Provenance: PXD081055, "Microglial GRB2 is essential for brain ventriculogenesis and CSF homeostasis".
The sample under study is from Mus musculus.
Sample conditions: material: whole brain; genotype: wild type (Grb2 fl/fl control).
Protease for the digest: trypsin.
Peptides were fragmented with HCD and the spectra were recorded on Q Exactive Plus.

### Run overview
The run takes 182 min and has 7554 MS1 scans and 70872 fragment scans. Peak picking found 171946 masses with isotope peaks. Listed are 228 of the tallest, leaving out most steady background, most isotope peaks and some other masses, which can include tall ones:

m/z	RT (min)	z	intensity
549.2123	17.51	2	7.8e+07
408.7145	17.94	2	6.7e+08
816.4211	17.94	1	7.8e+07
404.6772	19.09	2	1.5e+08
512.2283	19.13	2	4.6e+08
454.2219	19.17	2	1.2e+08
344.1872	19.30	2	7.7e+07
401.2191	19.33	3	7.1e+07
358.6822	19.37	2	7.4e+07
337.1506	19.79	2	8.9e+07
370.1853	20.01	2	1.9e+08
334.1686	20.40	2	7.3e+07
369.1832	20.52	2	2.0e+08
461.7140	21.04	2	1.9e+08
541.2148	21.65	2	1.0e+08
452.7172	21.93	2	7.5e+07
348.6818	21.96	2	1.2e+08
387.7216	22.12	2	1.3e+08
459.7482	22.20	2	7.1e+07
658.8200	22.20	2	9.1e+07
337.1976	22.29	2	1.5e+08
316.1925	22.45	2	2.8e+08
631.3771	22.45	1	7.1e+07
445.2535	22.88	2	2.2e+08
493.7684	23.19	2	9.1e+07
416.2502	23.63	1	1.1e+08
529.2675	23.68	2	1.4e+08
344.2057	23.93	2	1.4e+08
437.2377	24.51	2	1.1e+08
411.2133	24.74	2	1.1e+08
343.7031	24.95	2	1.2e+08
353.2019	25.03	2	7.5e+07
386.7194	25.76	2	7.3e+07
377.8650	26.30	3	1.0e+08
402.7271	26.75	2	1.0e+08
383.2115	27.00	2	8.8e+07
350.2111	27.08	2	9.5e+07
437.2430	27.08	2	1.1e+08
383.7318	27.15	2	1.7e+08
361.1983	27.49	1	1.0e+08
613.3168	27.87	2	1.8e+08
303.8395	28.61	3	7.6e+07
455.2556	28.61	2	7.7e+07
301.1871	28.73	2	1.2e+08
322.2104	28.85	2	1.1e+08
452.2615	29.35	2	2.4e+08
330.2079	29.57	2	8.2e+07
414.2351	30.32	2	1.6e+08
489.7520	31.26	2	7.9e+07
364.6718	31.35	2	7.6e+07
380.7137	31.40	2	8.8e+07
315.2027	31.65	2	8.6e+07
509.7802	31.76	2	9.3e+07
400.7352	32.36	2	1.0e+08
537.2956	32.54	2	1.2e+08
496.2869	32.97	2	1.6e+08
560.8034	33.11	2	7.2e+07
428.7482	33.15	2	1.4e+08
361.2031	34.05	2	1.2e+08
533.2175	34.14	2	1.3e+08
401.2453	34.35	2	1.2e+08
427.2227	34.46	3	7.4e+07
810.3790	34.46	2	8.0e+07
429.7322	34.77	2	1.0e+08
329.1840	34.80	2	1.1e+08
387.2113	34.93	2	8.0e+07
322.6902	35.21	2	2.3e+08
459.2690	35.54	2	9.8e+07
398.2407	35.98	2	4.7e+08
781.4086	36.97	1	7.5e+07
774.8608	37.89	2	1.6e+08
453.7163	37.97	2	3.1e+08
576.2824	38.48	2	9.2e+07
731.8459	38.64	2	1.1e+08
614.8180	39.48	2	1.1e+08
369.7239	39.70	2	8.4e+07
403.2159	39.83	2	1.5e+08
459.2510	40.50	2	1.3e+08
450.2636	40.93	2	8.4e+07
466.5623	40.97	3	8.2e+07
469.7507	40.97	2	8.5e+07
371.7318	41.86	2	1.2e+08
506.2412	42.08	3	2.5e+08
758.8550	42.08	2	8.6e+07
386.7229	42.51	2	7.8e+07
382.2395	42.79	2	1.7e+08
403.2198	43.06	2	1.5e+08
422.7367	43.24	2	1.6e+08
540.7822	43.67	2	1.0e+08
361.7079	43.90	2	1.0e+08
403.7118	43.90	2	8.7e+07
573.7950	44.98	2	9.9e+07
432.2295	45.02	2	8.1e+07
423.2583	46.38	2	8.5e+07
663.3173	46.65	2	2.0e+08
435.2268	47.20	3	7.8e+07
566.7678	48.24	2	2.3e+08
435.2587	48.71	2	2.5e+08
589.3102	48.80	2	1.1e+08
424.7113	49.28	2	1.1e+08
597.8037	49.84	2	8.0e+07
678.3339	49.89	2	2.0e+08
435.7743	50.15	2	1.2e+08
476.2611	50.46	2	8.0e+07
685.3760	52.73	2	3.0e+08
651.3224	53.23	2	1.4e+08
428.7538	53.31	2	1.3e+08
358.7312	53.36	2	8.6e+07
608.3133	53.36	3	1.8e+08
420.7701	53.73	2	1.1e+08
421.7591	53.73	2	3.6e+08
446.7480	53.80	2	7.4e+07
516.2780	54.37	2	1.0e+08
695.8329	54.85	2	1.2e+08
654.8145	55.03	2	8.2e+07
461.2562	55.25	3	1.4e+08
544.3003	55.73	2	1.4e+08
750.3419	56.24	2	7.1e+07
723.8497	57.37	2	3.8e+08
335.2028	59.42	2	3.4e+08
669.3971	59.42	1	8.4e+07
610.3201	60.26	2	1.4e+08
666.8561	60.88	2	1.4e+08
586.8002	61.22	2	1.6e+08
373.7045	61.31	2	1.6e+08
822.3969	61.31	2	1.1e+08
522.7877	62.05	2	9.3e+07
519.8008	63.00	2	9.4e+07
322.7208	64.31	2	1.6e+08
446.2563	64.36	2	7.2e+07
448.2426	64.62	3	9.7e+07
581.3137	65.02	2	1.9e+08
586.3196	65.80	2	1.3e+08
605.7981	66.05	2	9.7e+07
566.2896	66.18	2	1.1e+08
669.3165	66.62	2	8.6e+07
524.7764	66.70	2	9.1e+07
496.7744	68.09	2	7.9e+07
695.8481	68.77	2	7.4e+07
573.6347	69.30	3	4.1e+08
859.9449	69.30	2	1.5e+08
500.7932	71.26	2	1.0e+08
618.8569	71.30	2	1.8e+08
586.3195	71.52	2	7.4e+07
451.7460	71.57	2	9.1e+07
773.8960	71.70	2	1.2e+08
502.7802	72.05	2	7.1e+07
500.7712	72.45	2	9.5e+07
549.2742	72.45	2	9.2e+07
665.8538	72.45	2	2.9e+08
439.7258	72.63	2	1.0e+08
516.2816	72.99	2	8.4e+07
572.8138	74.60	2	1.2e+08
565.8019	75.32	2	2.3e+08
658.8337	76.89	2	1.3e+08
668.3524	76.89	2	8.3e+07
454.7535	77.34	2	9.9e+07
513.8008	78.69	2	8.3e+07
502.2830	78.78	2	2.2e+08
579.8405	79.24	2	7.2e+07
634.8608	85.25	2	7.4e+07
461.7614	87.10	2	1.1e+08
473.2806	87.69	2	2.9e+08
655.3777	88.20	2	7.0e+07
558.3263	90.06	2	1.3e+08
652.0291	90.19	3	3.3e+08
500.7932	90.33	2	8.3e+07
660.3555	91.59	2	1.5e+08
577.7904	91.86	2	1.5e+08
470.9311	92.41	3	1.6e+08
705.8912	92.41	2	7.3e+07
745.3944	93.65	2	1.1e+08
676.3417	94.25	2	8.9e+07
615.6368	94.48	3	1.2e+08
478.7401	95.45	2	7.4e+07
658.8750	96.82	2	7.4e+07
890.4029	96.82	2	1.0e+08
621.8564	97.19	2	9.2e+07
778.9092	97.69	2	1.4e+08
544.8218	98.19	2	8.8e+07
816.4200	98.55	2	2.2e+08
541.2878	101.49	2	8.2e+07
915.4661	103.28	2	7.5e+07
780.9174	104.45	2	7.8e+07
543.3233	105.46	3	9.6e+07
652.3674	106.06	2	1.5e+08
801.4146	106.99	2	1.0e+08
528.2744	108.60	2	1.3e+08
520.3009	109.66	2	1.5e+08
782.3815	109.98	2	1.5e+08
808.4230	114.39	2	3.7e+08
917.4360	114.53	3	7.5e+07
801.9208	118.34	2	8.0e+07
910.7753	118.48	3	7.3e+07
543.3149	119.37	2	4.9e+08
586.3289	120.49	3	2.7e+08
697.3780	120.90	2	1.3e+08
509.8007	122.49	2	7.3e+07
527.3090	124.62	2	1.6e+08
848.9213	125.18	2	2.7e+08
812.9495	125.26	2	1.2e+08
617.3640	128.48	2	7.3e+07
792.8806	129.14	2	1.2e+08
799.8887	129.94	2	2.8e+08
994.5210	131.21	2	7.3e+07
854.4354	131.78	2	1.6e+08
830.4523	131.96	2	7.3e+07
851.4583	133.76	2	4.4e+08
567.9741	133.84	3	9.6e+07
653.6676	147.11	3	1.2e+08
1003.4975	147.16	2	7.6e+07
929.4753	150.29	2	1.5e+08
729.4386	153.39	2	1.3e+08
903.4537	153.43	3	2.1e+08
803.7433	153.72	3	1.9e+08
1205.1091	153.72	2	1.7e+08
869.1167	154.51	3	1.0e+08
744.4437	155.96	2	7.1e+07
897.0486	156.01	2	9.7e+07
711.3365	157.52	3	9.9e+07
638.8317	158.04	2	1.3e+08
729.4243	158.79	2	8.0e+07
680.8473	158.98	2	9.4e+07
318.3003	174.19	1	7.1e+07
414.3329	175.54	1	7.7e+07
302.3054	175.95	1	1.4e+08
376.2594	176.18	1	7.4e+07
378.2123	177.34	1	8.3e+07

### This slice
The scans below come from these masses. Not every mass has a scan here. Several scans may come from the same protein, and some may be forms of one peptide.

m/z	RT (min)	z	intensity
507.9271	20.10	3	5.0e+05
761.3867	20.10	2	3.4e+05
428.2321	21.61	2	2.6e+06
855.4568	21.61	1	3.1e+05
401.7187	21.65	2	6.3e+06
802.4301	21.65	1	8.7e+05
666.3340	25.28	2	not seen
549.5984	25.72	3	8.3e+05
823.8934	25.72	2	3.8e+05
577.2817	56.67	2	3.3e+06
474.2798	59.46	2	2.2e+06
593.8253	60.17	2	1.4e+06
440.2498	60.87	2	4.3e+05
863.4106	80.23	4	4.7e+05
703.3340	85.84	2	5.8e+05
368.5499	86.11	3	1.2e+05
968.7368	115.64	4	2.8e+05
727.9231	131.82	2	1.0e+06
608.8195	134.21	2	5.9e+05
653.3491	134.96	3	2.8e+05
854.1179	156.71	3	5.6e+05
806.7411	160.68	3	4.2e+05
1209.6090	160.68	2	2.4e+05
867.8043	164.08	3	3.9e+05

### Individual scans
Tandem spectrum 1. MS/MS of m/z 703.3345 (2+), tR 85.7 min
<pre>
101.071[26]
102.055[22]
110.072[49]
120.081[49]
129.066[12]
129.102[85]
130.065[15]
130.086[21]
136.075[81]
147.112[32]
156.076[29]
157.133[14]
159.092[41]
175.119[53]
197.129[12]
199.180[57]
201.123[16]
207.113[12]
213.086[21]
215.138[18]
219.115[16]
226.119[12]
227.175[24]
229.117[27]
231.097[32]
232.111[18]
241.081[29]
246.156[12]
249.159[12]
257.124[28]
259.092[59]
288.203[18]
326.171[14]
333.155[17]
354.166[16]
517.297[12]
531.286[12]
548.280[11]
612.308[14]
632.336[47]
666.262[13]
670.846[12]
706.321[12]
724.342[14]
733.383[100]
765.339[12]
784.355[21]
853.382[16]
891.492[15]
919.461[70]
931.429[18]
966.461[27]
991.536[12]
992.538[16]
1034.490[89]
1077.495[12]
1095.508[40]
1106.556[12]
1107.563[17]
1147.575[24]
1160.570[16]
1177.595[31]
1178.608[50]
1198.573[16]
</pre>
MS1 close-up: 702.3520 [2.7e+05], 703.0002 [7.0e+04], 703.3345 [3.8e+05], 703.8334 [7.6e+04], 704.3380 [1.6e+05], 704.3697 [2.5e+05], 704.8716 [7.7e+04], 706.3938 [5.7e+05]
What each peak is: 175.119 [y1 +R], 288.203 [y2 +L], 531.286 [y4 +NE], 632.336 [y5 +T], 733.383 [y6 +T], 919.461 [y7 +W], 1034.490 [y8 +D], 1147.575 [y9 +I], 259.092 [b2 +EE], 241.081 [b2-H2O], 354.166 [b3-H2O], 102.055 [a1], 231.097 [a2], 159.092 [Imm-W]
Plausible peptides:
- EEIDWTTNELR [0.99]
Source protein: Syntaxin-6 (Stx6, Q9JKK1)

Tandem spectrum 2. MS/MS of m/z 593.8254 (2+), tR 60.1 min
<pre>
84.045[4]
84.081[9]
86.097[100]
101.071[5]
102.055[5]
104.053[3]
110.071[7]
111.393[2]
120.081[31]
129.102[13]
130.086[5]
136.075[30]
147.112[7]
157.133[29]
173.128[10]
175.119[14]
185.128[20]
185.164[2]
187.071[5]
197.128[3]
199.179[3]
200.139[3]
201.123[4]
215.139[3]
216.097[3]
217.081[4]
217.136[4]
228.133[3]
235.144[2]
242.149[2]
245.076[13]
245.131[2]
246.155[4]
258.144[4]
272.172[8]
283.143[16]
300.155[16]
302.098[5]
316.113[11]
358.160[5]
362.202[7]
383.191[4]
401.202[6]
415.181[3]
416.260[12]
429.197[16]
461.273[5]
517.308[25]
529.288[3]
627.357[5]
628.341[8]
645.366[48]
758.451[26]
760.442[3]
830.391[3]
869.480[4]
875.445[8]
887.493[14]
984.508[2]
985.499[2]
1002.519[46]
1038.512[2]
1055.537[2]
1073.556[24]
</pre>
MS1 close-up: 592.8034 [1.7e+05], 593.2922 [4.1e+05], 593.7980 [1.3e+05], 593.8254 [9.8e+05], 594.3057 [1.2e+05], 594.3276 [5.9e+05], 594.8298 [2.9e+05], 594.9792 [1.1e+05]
What each peak is: 175.119 [y1 +R], 246.155 [y2 +A], 416.260 [y4 +GL], 517.308 [y5 +T], 645.366 [y6 +Q], 758.451 [y7 +I], 887.493 [y8 +E], 1002.519 [y9 +D], 1073.556 [y10 +A], 185.128 [b2 +IA], 300.155 [b3 +D], 429.197 [b4 +E], 627.357 [y6-H2O], 628.341 [y6-NH3], 869.480 [y8-H2O], 984.508 [y9-H2O], 985.499 [y9-NH3], 1055.537 [y10-H2O], 157.133 [a2], 401.202 [a4], 187.071 [int. AD], 217.081 [int. DE-CO], 242.149 [int. IQ], 245.076 [int. DE], 316.113 [int. ADE], 358.160 [int. DEI], 84.045 [Imm-E-H2O], 86.097 [Imm-L/I], 101.071 [Imm-Q], 102.055 [Imm-E]
Plausible peptides:
- IADEIQTGLAR [0.99]
Source protein: Ornithine aminotransferase, mitochondrial (Oat, P29758)

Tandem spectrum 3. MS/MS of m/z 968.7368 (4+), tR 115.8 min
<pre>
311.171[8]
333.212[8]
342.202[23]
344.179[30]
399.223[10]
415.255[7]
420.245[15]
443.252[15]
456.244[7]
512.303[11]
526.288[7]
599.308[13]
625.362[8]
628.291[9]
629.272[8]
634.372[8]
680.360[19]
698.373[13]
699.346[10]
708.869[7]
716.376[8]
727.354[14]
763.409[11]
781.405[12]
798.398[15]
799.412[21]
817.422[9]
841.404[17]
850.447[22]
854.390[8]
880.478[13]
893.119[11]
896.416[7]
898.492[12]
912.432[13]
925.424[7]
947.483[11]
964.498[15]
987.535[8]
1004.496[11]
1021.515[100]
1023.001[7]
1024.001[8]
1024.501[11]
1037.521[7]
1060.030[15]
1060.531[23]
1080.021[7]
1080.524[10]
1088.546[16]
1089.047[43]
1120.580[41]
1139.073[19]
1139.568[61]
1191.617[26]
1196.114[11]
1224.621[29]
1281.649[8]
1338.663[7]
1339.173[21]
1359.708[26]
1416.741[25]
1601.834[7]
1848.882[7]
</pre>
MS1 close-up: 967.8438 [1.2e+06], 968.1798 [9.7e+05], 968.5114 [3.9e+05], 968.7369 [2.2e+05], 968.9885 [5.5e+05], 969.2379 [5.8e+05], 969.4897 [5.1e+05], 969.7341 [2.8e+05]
What each peak is: 333.212 [y3 +SVK], 420.245 [y4 +S], 634.372 [y6 +TL], 763.409 [y7 +E], 850.447 [y8 +S], 964.498 [y9 +N], 1021.515 [y10 +G], 1120.580 [y11 +V], 1191.617 [y12 +A], 1359.708 [y14 +PA], 680.360 [y14²⁺], 1416.741 [y15 +G], 708.869 [y15²⁺], 1601.834 [y18 +GGA], 1848.882 [y20 +C(cam)S], 1023.001 [y22²⁺ +PV], 1080.021 [y23²⁺ +N], 344.179 [b3 +TEL], 443.252 [b4 +V], 716.376 [b7 +SSV], 817.422 [b8 +T], 987.535 [b10 +VA], 947.483 [y9-NH3], 1004.496 [y10-NH3], 599.308 [b6-H2O], 698.373 [b7-H2O], 799.412 [b8-H2O], 898.492 [b9-H2O], 415.255 [a4], 311.171 [int. VNP], 342.202 [int. ELV], 628.291 [int. PVTSEN], 1080.524 [y23²⁺ isotope]
Plausible peptides:
- TELVSSVTVAPVTSENVNPVC(cam)SGGAGPAAVGNSETLSSVK [0.99]
Source protein: G protein-regulated inducer of neurite outgrowth 1 (Gprin1, Q3UNH4)

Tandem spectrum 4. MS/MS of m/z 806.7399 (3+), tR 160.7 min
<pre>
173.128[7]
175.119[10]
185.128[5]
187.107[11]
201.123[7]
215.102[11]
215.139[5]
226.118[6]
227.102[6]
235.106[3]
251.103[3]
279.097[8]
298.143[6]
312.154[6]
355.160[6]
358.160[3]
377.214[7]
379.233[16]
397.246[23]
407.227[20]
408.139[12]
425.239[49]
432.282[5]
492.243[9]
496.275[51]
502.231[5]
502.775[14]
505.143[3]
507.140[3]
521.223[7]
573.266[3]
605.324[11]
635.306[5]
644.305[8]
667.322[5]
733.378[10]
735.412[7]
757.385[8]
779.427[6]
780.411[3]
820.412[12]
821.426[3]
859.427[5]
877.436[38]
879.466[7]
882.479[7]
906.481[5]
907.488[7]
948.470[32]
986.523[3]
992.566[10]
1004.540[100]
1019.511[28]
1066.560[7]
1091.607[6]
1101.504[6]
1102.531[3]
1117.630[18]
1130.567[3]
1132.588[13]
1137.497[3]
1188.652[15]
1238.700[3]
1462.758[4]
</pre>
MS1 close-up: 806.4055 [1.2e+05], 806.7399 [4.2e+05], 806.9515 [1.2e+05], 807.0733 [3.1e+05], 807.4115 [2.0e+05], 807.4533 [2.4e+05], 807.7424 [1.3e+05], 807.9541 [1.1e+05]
What each peak is: 175.119 [y1 +R], 377.214 [y3 +TT], 492.243 [y4 +D], 605.324 [y5 +L], 733.378 [y6 +Q], 820.412 [y7 +S], 877.436 [y8 +G], 948.470 [y9 +A], 1019.511 [y10 +A], 1132.588 [y11 +L], 279.097 [b2 +YD], 408.139 [b3 +E], 521.223 [b4 +L], 859.427 [y8-H2O], 251.103 [a2], 358.160 [int. DEL]
Plausible peptides:
- YDELYSSLTTLLAAGSQLDTTR [0.99]
Source protein: E3 ubiquitin-protein ligase UBR4 (Ubr4, A2AN08)

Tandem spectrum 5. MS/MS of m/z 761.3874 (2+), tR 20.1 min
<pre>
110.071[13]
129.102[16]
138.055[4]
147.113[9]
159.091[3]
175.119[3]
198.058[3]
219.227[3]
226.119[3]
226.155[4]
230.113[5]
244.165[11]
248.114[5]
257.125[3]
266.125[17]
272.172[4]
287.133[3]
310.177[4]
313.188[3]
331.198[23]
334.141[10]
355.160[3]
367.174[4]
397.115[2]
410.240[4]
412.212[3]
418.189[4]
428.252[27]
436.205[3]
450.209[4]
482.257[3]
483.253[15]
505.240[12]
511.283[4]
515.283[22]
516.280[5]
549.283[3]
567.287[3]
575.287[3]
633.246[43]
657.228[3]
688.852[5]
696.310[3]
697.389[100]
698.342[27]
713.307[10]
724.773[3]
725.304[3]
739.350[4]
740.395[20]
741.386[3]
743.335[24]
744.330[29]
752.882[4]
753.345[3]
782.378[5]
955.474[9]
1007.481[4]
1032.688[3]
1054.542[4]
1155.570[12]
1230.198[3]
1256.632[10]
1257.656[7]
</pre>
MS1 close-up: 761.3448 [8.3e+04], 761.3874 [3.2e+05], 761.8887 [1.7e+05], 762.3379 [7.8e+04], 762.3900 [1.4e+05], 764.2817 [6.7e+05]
What each peak is: 147.113 [y1 +K], 331.198 [y3 +PS], 515.283 [y5 +PS], 740.395 [y7 +PQ], 955.474 [y9 +SQ], 1054.542 [y10 +V], 1256.632 [y12 +TT], 266.125 [b3 +GAH], 367.174 [b4 +T], 567.287 [b6 +TV], 782.378 [b8 +SQ], 1007.481 [b10 +PQ], 129.102 [y1-H2O], 313.188 [y3-H2O], 688.852 [y13-NH3²⁺], 248.114 [b3-H2O], 450.209 [b5-H2O], 549.283 [b6-H2O], 752.882 [precursor-NH3²⁺], 110.071 [Imm-H]
Plausible peptides:
- GAHTTVSQPQPSPSK [0.98]
Source protein: NCK-interacting protein with SH3 domain (Nckipsd, Q9ESJ4)

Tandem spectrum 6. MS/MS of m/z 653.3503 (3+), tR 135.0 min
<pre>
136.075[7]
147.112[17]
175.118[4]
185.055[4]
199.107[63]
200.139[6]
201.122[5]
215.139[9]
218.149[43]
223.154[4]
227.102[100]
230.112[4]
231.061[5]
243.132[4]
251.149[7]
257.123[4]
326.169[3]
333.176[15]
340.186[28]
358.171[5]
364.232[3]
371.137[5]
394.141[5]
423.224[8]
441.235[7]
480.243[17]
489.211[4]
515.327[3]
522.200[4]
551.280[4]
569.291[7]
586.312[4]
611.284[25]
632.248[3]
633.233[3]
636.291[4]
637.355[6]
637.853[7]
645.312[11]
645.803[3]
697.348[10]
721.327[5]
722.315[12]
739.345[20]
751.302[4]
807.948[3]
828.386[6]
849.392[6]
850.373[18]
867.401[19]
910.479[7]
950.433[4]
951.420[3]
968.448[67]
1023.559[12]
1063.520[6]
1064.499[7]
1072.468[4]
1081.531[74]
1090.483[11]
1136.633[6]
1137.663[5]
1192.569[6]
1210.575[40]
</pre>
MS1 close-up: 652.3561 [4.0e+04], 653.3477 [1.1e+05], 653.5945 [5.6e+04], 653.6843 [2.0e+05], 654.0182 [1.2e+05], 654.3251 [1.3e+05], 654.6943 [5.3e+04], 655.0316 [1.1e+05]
What each peak is: 175.118 [y1 +R], 515.327 [y4 +QLV], 910.479 [y7 +EEH], 1023.559 [y8 +I], 1136.633 [y9 +L], 637.355 [y10²⁺ +H], 807.948 [y13²⁺ +EVI], 231.061 [b2 +DD], 637.853 [y10²⁺ isotope]
Plausible peptides:
- DDLEVIHLIEEHQLVR [0.90]
Source protein: RNA-binding protein Ro60 (RO60, O08848)

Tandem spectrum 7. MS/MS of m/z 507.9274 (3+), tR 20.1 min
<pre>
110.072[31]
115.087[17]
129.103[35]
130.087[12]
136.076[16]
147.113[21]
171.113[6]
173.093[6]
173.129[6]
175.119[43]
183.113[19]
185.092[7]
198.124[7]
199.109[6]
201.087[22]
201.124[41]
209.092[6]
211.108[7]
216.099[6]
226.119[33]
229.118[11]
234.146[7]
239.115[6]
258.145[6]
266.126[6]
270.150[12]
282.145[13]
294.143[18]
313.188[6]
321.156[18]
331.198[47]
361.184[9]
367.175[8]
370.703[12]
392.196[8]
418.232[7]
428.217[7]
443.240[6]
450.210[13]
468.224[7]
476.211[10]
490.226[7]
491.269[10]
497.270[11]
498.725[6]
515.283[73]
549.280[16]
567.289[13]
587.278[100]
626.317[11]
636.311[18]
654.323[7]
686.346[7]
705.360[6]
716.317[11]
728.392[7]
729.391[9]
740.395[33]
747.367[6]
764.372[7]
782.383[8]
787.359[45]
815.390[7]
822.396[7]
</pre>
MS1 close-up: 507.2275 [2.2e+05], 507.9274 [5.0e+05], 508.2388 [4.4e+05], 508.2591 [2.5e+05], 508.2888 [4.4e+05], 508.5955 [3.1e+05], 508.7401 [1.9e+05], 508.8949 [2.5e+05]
The same neutral mass as scan 5, in a different charge state and at about the same time. Recurring here: that scan's b3, b4, b6, b8, y1, y3, y5 and y7.
What each peak is: 147.113 [y1 +K], 234.146 [y2 +S], 331.198 [y3 +P], 418.232 [y4 +S], 515.283 [y5 +P], 258.145 [y5²⁺], 740.395 [y7 +PQ], 370.703 [y7²⁺], 266.126 [b3 +GAH], 367.175 [b4 +T], 468.224 [b5 +T], 567.289 [b6 +V], 654.323 [b7 +S], 782.383 [b8 +Q], 129.103 [y1-H2O], 130.087 [y1-NH3], 313.188 [y3-H2O], 497.270 [y5-H2O], 626.317 [y6-NH3], 450.210 [b5-H2O], 549.280 [b6-H2O], 636.311 [b7-H2O], 764.372 [b8-H2O], 173.129 [int. TV-CO], 183.113 [int. TV-H2O], 185.092 [int. PS], 198.124 [int. QP-CO], 201.124 [int. TV], 216.099 [int. SQ], 226.119 [int. QP], 239.115 [int. HT], 282.145 [int. PSP], 110.072 [Imm-H]
Plausible peptides:
- GAHTTVSQPQPSPSK [0.99]
Source protein: NCK-interacting protein with SH3 domain (Nckipsd, Q9ESJ4)
Probable co-eluting peptide: EVAEPEGER/2 at m/z 508.24, with 175.119 [y1], 229.118 [b2], 361.184 [y3], 490.226 [y4], 587.278 [y5], 787.359 [y7]

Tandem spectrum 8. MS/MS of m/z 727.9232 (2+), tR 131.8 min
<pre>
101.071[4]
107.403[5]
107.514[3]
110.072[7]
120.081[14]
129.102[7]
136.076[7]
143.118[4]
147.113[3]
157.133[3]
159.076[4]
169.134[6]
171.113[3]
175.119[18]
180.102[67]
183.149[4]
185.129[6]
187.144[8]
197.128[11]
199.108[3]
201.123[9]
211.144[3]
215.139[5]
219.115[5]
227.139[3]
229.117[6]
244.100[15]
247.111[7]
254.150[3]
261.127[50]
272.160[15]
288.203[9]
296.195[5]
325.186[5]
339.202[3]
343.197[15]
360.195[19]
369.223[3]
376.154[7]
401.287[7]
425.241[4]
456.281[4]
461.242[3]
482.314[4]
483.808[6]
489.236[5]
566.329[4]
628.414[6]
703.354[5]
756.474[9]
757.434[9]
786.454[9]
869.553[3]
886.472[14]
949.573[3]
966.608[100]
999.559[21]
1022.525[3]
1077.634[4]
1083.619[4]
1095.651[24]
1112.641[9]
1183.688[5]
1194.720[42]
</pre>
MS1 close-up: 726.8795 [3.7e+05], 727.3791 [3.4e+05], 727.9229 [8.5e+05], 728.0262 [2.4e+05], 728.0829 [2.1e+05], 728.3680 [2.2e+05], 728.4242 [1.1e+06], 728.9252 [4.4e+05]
What each peak is: 175.119 [y1 +R], 288.203 [y2 +I], 401.287 [y3 +L], 628.414 [y5 +NI], 756.474 [y6 +Q], 869.553 [y7 +L], 966.608 [y8 +P], 483.808 [y8²⁺], 1095.651 [y9 +E], 1194.720 [y10 +V], 261.127 [b2 +LM(ox)], 360.195 [b3 +V], 489.236 [b4 +E], 949.573 [y8-NH3], 1077.634 [y9-H2O], 197.128 [b2-CH4SO], 296.195 [b3-CH4SO], 425.241 [b4-CH4SO], 461.242 [a4], 183.149 [int. PL-CO], 201.123 [int. VE-CO], 211.144 [int. PL], 219.115 [int. M(ox)V-CO], 229.117 [int. VE], 247.111 [int. M(ox)V], 339.202 [int. PLQ], 376.154 [int. M(ox)VE], 566.329 [int. PLQNI], 101.071 [Imm-Q]
Plausible peptides:
- LM(ox)VEPLQNILIR [0.99]
Source protein: Cullin-2 (Cul2, Q9D4H8)

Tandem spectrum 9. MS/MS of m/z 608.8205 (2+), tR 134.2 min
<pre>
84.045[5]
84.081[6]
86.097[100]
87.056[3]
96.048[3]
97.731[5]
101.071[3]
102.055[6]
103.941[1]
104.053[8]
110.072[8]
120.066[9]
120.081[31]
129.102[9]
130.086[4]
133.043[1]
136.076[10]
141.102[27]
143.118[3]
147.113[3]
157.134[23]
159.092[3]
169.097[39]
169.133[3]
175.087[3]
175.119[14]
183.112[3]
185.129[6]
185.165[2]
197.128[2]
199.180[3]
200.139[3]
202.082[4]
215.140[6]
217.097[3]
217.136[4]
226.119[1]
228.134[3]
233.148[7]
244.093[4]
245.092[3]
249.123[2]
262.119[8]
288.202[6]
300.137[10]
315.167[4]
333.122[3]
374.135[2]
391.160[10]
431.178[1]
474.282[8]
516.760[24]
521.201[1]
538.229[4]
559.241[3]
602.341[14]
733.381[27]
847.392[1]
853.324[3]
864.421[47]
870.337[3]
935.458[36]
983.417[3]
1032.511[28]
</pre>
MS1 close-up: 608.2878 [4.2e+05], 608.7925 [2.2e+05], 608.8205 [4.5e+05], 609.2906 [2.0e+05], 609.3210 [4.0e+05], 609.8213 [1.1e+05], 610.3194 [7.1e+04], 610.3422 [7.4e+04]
What each peak is: 175.119 [y1 +R], 288.202 [y2 +I], 474.282 [y3 +W], 602.341 [y4 +Q], 733.381 [y5 +M], 864.421 [y6 +M], 935.458 [y7 +A], 1032.511 [y8 +P], 516.760 [y8²⁺], 185.129 [b2 +AL], 847.392 [y6-NH3], 157.134 [a2], 141.102 [int. PA-CO], 169.097 [int. PA], 300.137 [int. PAM], 431.178 [int. PAMM], 84.045 [Imm-Q-NH3], 86.097 [Imm-L/I], 101.071 [Imm-Q], 104.053 [Imm-M], 159.092 [Imm-W]
Plausible peptides:
- ALPAMMQWIR [0.99]
Source protein: PI-PLC X domain-containing protein 3 (Plcxd3, Q8BLJ3)

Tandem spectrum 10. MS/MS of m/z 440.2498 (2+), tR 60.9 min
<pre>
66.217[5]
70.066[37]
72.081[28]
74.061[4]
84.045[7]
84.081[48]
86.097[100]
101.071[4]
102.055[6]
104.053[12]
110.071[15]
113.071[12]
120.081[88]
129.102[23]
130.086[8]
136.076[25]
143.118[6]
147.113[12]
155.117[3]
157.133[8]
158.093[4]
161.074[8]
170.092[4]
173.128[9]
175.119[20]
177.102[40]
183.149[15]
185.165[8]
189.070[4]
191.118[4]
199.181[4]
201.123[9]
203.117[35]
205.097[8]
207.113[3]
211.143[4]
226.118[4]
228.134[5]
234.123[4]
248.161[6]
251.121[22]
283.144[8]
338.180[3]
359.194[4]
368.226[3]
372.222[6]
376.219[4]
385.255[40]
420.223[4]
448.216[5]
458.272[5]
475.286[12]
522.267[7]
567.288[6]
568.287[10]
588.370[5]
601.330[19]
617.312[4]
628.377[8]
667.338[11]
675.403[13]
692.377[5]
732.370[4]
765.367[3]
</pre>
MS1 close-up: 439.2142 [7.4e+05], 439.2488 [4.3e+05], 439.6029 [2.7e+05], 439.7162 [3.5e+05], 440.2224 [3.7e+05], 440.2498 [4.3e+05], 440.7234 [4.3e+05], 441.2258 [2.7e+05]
What each peak is: 147.113 [y1 +K], 248.161 [y2 +T], 376.219 [y3 +Q], 475.286 [y4 +V], 588.370 [y5 +L], 675.403 [y6 +S], 205.097 [b2 +GF], 129.102 [y1-H2O], 130.086 [y1-NH3], 359.194 [y3-NH3], 177.102 [a2], 72.081 [Imm-V], 74.061 [Imm-T], 84.045 [Imm-Q-NH3], 84.081 [Imm-K-NH3], 86.097 [Imm-L/I], 101.071 [Imm-Q], 120.081 [Imm-F]
Plausible peptides:
- GFSLVQTK [0.99]
Source protein: Protein XRP2 (Rp2, Q9EPK2)

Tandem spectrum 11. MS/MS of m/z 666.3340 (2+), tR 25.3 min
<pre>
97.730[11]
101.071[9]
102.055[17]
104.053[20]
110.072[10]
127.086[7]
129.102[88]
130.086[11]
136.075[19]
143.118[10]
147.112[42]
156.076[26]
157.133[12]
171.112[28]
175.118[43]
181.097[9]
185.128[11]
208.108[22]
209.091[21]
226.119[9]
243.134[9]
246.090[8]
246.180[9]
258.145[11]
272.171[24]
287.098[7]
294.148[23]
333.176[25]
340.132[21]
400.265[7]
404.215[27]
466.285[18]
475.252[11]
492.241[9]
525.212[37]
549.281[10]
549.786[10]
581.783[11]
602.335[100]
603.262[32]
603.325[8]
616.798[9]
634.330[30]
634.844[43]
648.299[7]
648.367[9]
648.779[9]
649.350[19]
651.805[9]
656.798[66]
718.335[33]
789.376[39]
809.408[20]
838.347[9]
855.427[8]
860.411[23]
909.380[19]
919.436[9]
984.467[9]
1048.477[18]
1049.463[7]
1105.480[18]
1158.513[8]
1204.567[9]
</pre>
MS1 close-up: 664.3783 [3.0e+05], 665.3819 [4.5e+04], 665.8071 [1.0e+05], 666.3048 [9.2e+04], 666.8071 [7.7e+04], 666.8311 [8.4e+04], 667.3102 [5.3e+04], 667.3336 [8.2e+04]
What each peak is: 175.118 [y1 +R], 272.171 [y2 +P], 400.265 [y3 +K], 919.436 [y7], 1048.477 [y8 +E], 616.798 [y10²⁺ +AL], 171.112 [b2 +VA], 855.427 [y7-CH4SO], 984.467 [y8-CH4SO], 143.118 [a2], 634.330 [precursor-CH4SO²⁺], 102.055 [Imm-E], 104.053 [Imm-M]
Plausible peptides:
- VALEEM(ox)ENKPR [0.90]
Source protein: E3 ubiquitin-protein ligase UBR4 (Ubr4, A2AN08)

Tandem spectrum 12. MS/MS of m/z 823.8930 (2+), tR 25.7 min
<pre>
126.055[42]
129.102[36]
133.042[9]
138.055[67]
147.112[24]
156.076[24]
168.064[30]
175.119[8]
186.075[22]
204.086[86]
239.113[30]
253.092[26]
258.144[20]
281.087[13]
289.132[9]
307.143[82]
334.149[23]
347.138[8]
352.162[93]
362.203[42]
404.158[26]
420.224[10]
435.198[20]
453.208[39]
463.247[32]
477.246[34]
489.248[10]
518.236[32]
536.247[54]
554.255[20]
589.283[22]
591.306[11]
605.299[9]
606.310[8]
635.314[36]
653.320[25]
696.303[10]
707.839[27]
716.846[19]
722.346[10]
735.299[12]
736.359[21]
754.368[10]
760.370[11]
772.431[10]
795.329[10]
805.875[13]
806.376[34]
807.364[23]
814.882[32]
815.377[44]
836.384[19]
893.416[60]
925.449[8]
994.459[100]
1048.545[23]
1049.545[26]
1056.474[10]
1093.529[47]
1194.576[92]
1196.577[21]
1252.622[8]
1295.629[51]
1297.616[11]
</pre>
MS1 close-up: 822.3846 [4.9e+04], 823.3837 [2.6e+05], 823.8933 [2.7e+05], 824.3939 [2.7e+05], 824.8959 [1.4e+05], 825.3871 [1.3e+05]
What each peak is: 147.112 [y1 +K], 362.203 [y3 +SQ], 463.247 [y4 +T], 591.306 [y5 +Q], 722.346 [y6 +M], 836.384 [y7 +N], 893.416 [y8 +G], 994.459 [y9 +T], 1093.529 [y10 +V], 1194.576 [y11 +T], 1295.629 [y12 +T], 716.846 [y13²⁺ +H], 352.162 [b3 +VDH], 453.208 [b4 +T], 554.255 [b5 +T], 653.320 [b6 +V], 754.368 [b7 +T], 925.449 [b9 +GN], 1056.474 [b10 +M], 129.102 [y1-H2O], 258.144 [y2-NH3], 589.283 [y11-NH3²⁺], 707.839 [y13-H2O²⁺], 334.149 [b3-H2O], 435.198 [b4-H2O], 536.247 [b5-H2O], 635.314 [b6-H2O], 736.359 [b7-H2O], 814.882 [precursor-H2O²⁺], 815.377 [precursor-NH3²⁺], 239.113 [int. HT], 253.092 [int. DH], 404.158 [int. TGNM]
Plausible peptides:
- VDHTTVTGNMQTSQK [0.99]
Source protein: G protein-regulated inducer of neurite outgrowth 1 (Gprin1, Q3UNH4)

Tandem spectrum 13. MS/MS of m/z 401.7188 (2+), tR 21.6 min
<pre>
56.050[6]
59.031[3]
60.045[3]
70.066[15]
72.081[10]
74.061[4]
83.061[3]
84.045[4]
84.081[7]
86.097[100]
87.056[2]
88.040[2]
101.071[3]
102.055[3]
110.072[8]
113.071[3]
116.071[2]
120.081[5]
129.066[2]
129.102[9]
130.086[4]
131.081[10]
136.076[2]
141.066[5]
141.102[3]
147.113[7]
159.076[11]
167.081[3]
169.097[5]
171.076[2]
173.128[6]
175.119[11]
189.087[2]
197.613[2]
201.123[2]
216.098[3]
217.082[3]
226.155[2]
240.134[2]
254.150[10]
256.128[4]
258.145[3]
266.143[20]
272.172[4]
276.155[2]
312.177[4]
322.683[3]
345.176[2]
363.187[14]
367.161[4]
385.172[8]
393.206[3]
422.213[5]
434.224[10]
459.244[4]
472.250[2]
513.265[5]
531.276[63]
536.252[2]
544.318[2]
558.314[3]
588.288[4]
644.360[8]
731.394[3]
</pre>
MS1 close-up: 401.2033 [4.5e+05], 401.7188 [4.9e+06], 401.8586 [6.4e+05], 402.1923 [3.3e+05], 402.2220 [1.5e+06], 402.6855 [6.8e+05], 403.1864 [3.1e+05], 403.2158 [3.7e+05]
What each peak is: 147.113 [y1 +K], 276.155 [y2 +E], 363.187 [y3 +S], 434.224 [y4 +A], 531.276 [y5 +P], 266.143 [y5²⁺], 644.360 [y6 +L], 322.683 [y6²⁺], 731.394 [y7 +S], 159.076 [b2 +AS], 129.102 [y1-H2O], 130.086 [y1-NH3], 258.145 [y2-H2O], 345.176 [y3-H2O], 513.265 [y5-H2O], 141.066 [b2-H2O], 254.150 [b3-H2O], 131.081 [a2], 393.206 [precursor-NH3²⁺], 141.102 [int. PA-CO], 169.097 [int. PA], 173.128 [int. SL-CO], 189.087 [int. SE-CO], 201.123 [int. SL], 217.082 [int. SE], 256.128 [int. PAS], 385.172 [int. PASE], 60.045 [Imm-S], 70.066 [Imm-P], 84.045 [Imm-E-H2O], 84.081 [Imm-K-NH3], 86.097 [Imm-L/I], 102.055 [Imm-E]
Plausible peptides:
- ASLPASEK [0.99]
Source protein: G protein-regulated inducer of neurite outgrowth 1 (Gprin1, Q3UNH4)

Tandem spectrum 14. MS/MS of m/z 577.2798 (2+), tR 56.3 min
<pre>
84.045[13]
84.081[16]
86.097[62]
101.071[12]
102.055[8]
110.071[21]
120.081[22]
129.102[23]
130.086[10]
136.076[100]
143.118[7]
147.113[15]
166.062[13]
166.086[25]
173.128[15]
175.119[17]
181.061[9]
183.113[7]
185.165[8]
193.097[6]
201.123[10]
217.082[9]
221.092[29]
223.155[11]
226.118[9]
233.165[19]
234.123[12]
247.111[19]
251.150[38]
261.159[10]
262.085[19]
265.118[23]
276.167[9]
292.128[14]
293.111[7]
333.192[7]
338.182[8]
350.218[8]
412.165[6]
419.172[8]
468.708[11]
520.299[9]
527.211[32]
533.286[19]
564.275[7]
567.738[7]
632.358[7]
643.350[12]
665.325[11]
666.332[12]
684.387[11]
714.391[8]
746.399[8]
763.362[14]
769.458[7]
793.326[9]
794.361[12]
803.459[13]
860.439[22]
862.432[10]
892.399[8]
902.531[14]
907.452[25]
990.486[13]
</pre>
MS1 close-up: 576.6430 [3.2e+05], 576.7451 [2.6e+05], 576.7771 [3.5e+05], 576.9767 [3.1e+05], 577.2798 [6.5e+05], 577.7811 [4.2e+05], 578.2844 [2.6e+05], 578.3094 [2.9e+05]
What each peak is: 147.113 [y1 +K], 333.192 [y2 +W], 763.362 [y6], 862.432 [y7 +V], 990.486 [y9 +GA], 221.092 [b2 +YG], 292.128 [b3 +A], 129.102 [y1-H2O], 130.086 [y1-NH3], 193.097 [a2], 84.045 [Imm-E-H2O], 84.081 [Imm-K-NH3], 102.055 [Imm-E], 136.076 [Imm-Y]
Plausible peptides:
- YGAVEETAWK [0.99]
Source protein: bMERB domain-containing protein 1 (Bmerb1, Q8R1Y2)
Probable co-eluting peptide: VM(ox)LETPEYR/2 at m/z 577.28, with 175.119 [y1], 247.111 [b2], 338.182 [y2], 564.275 [y4], 665.325 [y5], 794.361 [y6], 907.452 [y7]

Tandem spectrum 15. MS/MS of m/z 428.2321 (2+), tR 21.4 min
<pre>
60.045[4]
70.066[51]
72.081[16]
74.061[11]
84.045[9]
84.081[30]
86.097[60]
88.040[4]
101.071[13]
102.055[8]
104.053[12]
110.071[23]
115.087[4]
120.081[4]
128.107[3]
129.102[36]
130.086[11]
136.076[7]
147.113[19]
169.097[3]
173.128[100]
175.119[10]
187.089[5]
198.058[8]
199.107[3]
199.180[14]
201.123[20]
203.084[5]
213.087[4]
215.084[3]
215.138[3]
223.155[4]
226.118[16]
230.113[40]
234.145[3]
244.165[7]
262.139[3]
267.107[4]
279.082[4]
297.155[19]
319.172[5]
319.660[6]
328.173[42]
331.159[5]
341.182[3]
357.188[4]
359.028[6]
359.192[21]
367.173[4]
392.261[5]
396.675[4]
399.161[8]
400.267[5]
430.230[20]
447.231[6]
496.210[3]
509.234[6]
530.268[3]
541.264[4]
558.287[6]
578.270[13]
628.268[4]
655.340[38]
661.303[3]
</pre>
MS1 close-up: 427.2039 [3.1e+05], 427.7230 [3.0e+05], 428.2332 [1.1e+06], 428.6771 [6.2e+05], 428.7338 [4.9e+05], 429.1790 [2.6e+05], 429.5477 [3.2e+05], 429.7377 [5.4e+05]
What each peak is: 147.113 [y1 +K], 262.139 [y2 +D], 359.192 [y3 +P], 430.230 [y4 +A], 558.287 [y5 +Q], 655.340 [y6 +P], 328.173 [y6²⁺], 201.123 [b2 +TV], 129.102 [y1-H2O], 130.086 [y1-NH3], 341.182 [y3-H2O], 541.264 [y5-NH3], 319.660 [y6-NH3²⁺], 74.061 [a1], 173.128 [a2], 169.097 [int. AP], 213.087 [int. PD], 226.118 [int. PQ], 297.155 [int. PQA], 509.234 [int. PQAPD], 70.066 [Imm-P], 72.081 [Imm-V], 84.045 [Imm-Q-NH3], 84.081 [Imm-K-NH3], 88.040 [Imm-D], 101.071 [Imm-Q]
Plausible peptides:
- TVPQAPDK [0.99]
Source protein: G protein-regulated inducer of neurite outgrowth 1 (Gprin1, Q3UNH4)

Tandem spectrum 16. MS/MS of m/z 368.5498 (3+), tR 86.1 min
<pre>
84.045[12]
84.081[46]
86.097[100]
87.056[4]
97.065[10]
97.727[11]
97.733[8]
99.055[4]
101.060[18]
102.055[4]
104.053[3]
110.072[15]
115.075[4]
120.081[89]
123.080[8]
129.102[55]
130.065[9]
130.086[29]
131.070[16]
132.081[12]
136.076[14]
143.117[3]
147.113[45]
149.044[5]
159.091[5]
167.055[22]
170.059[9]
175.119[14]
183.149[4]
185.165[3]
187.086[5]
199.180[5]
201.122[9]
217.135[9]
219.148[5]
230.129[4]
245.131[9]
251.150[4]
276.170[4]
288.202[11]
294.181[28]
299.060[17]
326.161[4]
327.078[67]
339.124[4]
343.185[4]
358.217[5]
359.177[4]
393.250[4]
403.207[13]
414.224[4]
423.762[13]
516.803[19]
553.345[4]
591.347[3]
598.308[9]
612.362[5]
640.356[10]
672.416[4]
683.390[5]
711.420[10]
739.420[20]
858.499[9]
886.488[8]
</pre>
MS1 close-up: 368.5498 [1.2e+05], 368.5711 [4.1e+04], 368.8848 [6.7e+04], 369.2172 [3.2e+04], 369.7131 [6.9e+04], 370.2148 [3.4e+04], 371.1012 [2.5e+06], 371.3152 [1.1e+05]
What each peak is: 147.113 [y1 +K], 294.181 [y2 +F], 393.250 [y3 +V], 423.762 [y7²⁺], 516.803 [y8²⁺ +W], 414.224 [b3 +AWR], 598.308 [b5 +PS], 129.102 [y1-H2O], 130.086 [y1-NH3], 276.170 [y2-H2O], 230.129 [a2], 84.081 [Imm-K-NH3], 86.097 [Imm-L/I], 120.081 [Imm-F], 159.091 [Imm-W]
Plausible peptides:
- AWRPSIVFK [0.99]
Source protein: Interleukin-1 receptor accessory protein-like 1 (Il1rapl1, P59823)

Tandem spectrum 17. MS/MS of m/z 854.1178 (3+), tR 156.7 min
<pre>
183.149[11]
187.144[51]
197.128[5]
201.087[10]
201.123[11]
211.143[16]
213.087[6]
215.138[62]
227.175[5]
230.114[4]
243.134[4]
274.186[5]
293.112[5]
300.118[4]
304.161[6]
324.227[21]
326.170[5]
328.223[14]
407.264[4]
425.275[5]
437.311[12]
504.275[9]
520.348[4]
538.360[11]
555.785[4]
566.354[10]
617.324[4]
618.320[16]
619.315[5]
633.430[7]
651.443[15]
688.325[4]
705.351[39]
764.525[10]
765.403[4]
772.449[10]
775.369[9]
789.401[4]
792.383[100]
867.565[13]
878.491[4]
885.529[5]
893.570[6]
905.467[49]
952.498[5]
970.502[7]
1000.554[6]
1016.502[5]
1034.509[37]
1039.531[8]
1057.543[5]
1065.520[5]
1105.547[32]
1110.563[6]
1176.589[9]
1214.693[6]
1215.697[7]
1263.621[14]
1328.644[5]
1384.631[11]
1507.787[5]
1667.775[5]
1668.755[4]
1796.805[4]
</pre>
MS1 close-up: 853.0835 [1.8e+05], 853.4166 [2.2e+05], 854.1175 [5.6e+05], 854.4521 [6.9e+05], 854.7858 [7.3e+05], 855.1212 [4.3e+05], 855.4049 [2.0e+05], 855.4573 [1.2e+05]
What each peak is: 304.161 [y2 +ER], 504.275 [y4 +SL], 618.320 [y5 +N], 705.351 [y6 +S], 792.383 [y7 +S], 905.467 [y8 +I], 1034.509 [y9 +E], 1105.547 [y10 +A], 1176.589 [y11 +A], 1263.621 [y12 +S], 1667.775 [y16], 1796.805 [y17 +E], 215.138 [b2 +TL], 328.223 [b3 +L], 425.275 [b4 +P], 538.360 [b5 +L], 651.443 [b6 +L], 764.525 [b7 +L], 893.570 [b8 +E], 688.325 [y6-NH3], 1016.502 [y9-H2O], 197.128 [b2-H2O], 407.264 [b4-H2O], 520.348 [b5-H2O], 633.430 [b6-H2O], 187.144 [a2], 183.149 [int. LP-CO], 201.087 [int. AE], 201.123 [int. IS], 211.143 [int. LP], 227.175 [int. LL], 230.114 [int. SAA], 243.134 [int. LE], 324.227 [int. LLP], 437.311 [int. LLPL], 566.354 [int. PLLLE]
Plausible peptides:
- TLLPLLLESSTESAAEISSNSLER [0.99]
Source protein: E3 ubiquitin-protein ligase UBR4 (Ubr4, A2AN08)

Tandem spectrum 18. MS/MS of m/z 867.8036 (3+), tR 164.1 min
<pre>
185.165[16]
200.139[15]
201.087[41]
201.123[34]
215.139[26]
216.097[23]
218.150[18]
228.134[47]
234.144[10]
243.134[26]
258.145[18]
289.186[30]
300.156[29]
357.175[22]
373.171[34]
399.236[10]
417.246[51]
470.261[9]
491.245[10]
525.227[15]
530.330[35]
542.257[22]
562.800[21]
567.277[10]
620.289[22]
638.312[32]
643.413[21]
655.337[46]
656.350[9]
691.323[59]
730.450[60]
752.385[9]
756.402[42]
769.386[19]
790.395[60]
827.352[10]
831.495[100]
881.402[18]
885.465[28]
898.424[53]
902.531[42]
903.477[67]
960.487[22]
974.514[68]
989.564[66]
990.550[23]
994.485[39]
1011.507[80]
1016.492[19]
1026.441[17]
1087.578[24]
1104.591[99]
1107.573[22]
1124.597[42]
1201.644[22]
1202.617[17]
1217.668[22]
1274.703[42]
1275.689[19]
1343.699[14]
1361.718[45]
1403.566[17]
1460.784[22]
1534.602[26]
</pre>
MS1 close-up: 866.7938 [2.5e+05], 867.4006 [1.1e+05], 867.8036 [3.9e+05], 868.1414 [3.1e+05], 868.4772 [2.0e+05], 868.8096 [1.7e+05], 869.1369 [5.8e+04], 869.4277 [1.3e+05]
What each peak is: 234.144 [y2 +SK], 491.245 [y4 +QE], 620.289 [y5 +E], 691.323 [y6 +A], 790.395 [y7 +V], 903.477 [y8 +L], 974.514 [y9 +A], 1201.644 [y11 +NL], 243.134 [b2 +LE], 885.465 [b8], 215.139 [a2], 300.156 [int. VAE]
Plausible peptides:
- LETNTLNVMLGTLNLALVAEQESK [0.90]
Source protein: E3 ubiquitin-protein ligase UBR4 (Ubr4, A2AN08)

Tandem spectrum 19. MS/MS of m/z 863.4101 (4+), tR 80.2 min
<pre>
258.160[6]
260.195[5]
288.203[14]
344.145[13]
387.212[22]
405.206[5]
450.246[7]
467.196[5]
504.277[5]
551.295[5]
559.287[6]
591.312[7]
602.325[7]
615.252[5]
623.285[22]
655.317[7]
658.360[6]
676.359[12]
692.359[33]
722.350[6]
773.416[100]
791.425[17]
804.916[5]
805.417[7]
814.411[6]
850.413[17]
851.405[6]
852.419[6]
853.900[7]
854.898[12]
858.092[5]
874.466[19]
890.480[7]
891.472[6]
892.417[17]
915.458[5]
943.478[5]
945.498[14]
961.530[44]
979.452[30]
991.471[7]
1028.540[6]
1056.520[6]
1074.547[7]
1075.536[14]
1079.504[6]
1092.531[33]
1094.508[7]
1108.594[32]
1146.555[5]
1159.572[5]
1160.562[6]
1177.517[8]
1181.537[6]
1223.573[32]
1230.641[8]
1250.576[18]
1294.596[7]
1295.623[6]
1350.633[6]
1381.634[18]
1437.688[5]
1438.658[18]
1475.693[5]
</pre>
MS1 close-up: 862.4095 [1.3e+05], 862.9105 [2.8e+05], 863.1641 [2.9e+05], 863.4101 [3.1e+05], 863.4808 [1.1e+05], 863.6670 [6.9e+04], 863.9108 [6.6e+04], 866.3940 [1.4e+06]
What each peak is: 288.203 [y2 +IR], 504.277 [y4 +SE], 676.359 [y6 +TA], 773.416 [y7 +P], 387.212 [y7²⁺], 874.466 [y8 +T], 945.498 [y9 +A], 1074.547 [y10 +E], 450.246 [b5], 551.295 [b6 +T], 658.360 [y6-H2O], 1056.520 [y10-H2O], 979.452 [y19-NH3²⁺], 1159.572 [y22-H2O²⁺]
Plausible peptides:
- AHGALTSDN(deam)SGTTLFGKPEPM(ox)SSAEATPTASEIR isolated at M+2 [0.80]
- AHGALTSDNSGTTLFGKPEPM(ox)SSAEATPTASEIR isolated at M+3 [0.10]
The 1 Da shift has two readings: isotope or deamidation.
Source protein: G protein-regulated inducer of neurite outgrowth 1 (Gprin1, Q3UNH4)

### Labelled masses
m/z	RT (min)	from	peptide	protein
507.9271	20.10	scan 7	GAHTTVSQPQPSPSK	Nckipsd
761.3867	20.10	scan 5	GAHTTVSQPQPSPSK	Nckipsd
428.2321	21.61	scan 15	TVPQAPDK	Gprin1
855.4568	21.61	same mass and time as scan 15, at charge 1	TVPQAPDK	Gprin1
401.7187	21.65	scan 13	ASLPASEK	Gprin1
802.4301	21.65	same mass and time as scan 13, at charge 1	ASLPASEK	Gprin1
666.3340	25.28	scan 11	VALEEM(ox)ENKPR	Ubr4
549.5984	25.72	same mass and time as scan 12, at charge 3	VDHTTVTGNMQTSQK	Gprin1
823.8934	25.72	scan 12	VDHTTVTGNMQTSQK	Gprin1
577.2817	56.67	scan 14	YGAVEETAWK	Bmerb1
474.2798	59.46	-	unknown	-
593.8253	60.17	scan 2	IADEIQTGLAR	Oat
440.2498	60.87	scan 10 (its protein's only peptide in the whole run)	GFSLVQTK	Rp2 (rests on one peptide)
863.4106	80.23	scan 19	AHGALTSDN(deam)SGTTLFGKPEPM(ox)SSAEATPTASEIR isolated at M+2 (uncertain)	Gprin1
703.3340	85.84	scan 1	EEIDWTTNELR	Stx6
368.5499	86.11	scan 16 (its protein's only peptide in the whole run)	AWRPSIVFK	Il1rapl1 (rests on one peptide)
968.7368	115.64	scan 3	TELVSSVTVAPVTSENVNPVC(cam)SGGAGPAAVGNSETLSSVK	Gprin1
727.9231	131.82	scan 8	LM(ox)VEPLQNILIR	Cul2
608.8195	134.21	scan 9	ALPAMMQWIR	Plcxd3
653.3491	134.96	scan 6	DDLEVIHLIEEHQLVR	RO60
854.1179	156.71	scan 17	TLLPLLLESSTESAAEISSNSLER	Ubr4
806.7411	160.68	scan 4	YDELYSSLTTLLAAGSQLDTTR	Ubr4
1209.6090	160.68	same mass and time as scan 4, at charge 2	YDELYSSLTTLLAAGSQLDTTR	Ubr4
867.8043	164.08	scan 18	LETNTLNVMLGTLNLALVAEQESK	Ubr4

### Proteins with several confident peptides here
- Scans 3, 12, 13, 15 and 19: 5 peptides of G protein-regulated inducer of neurite outgrowth 1 (Gprin1, Q3UNH4). These scans cover residues 65-98, 263-302, 405-419, 467-474 and 634-641 of its 932 residues.
- Scans 4, 11, 17 and 18: 4 peptides of E3 ubiquitin-protein ligase UBR4 (Ubr4, A2AN08). These scans cover residues 963-984, 1312-1335, 4525-4548 and 4859-4869 of its 5180 residues.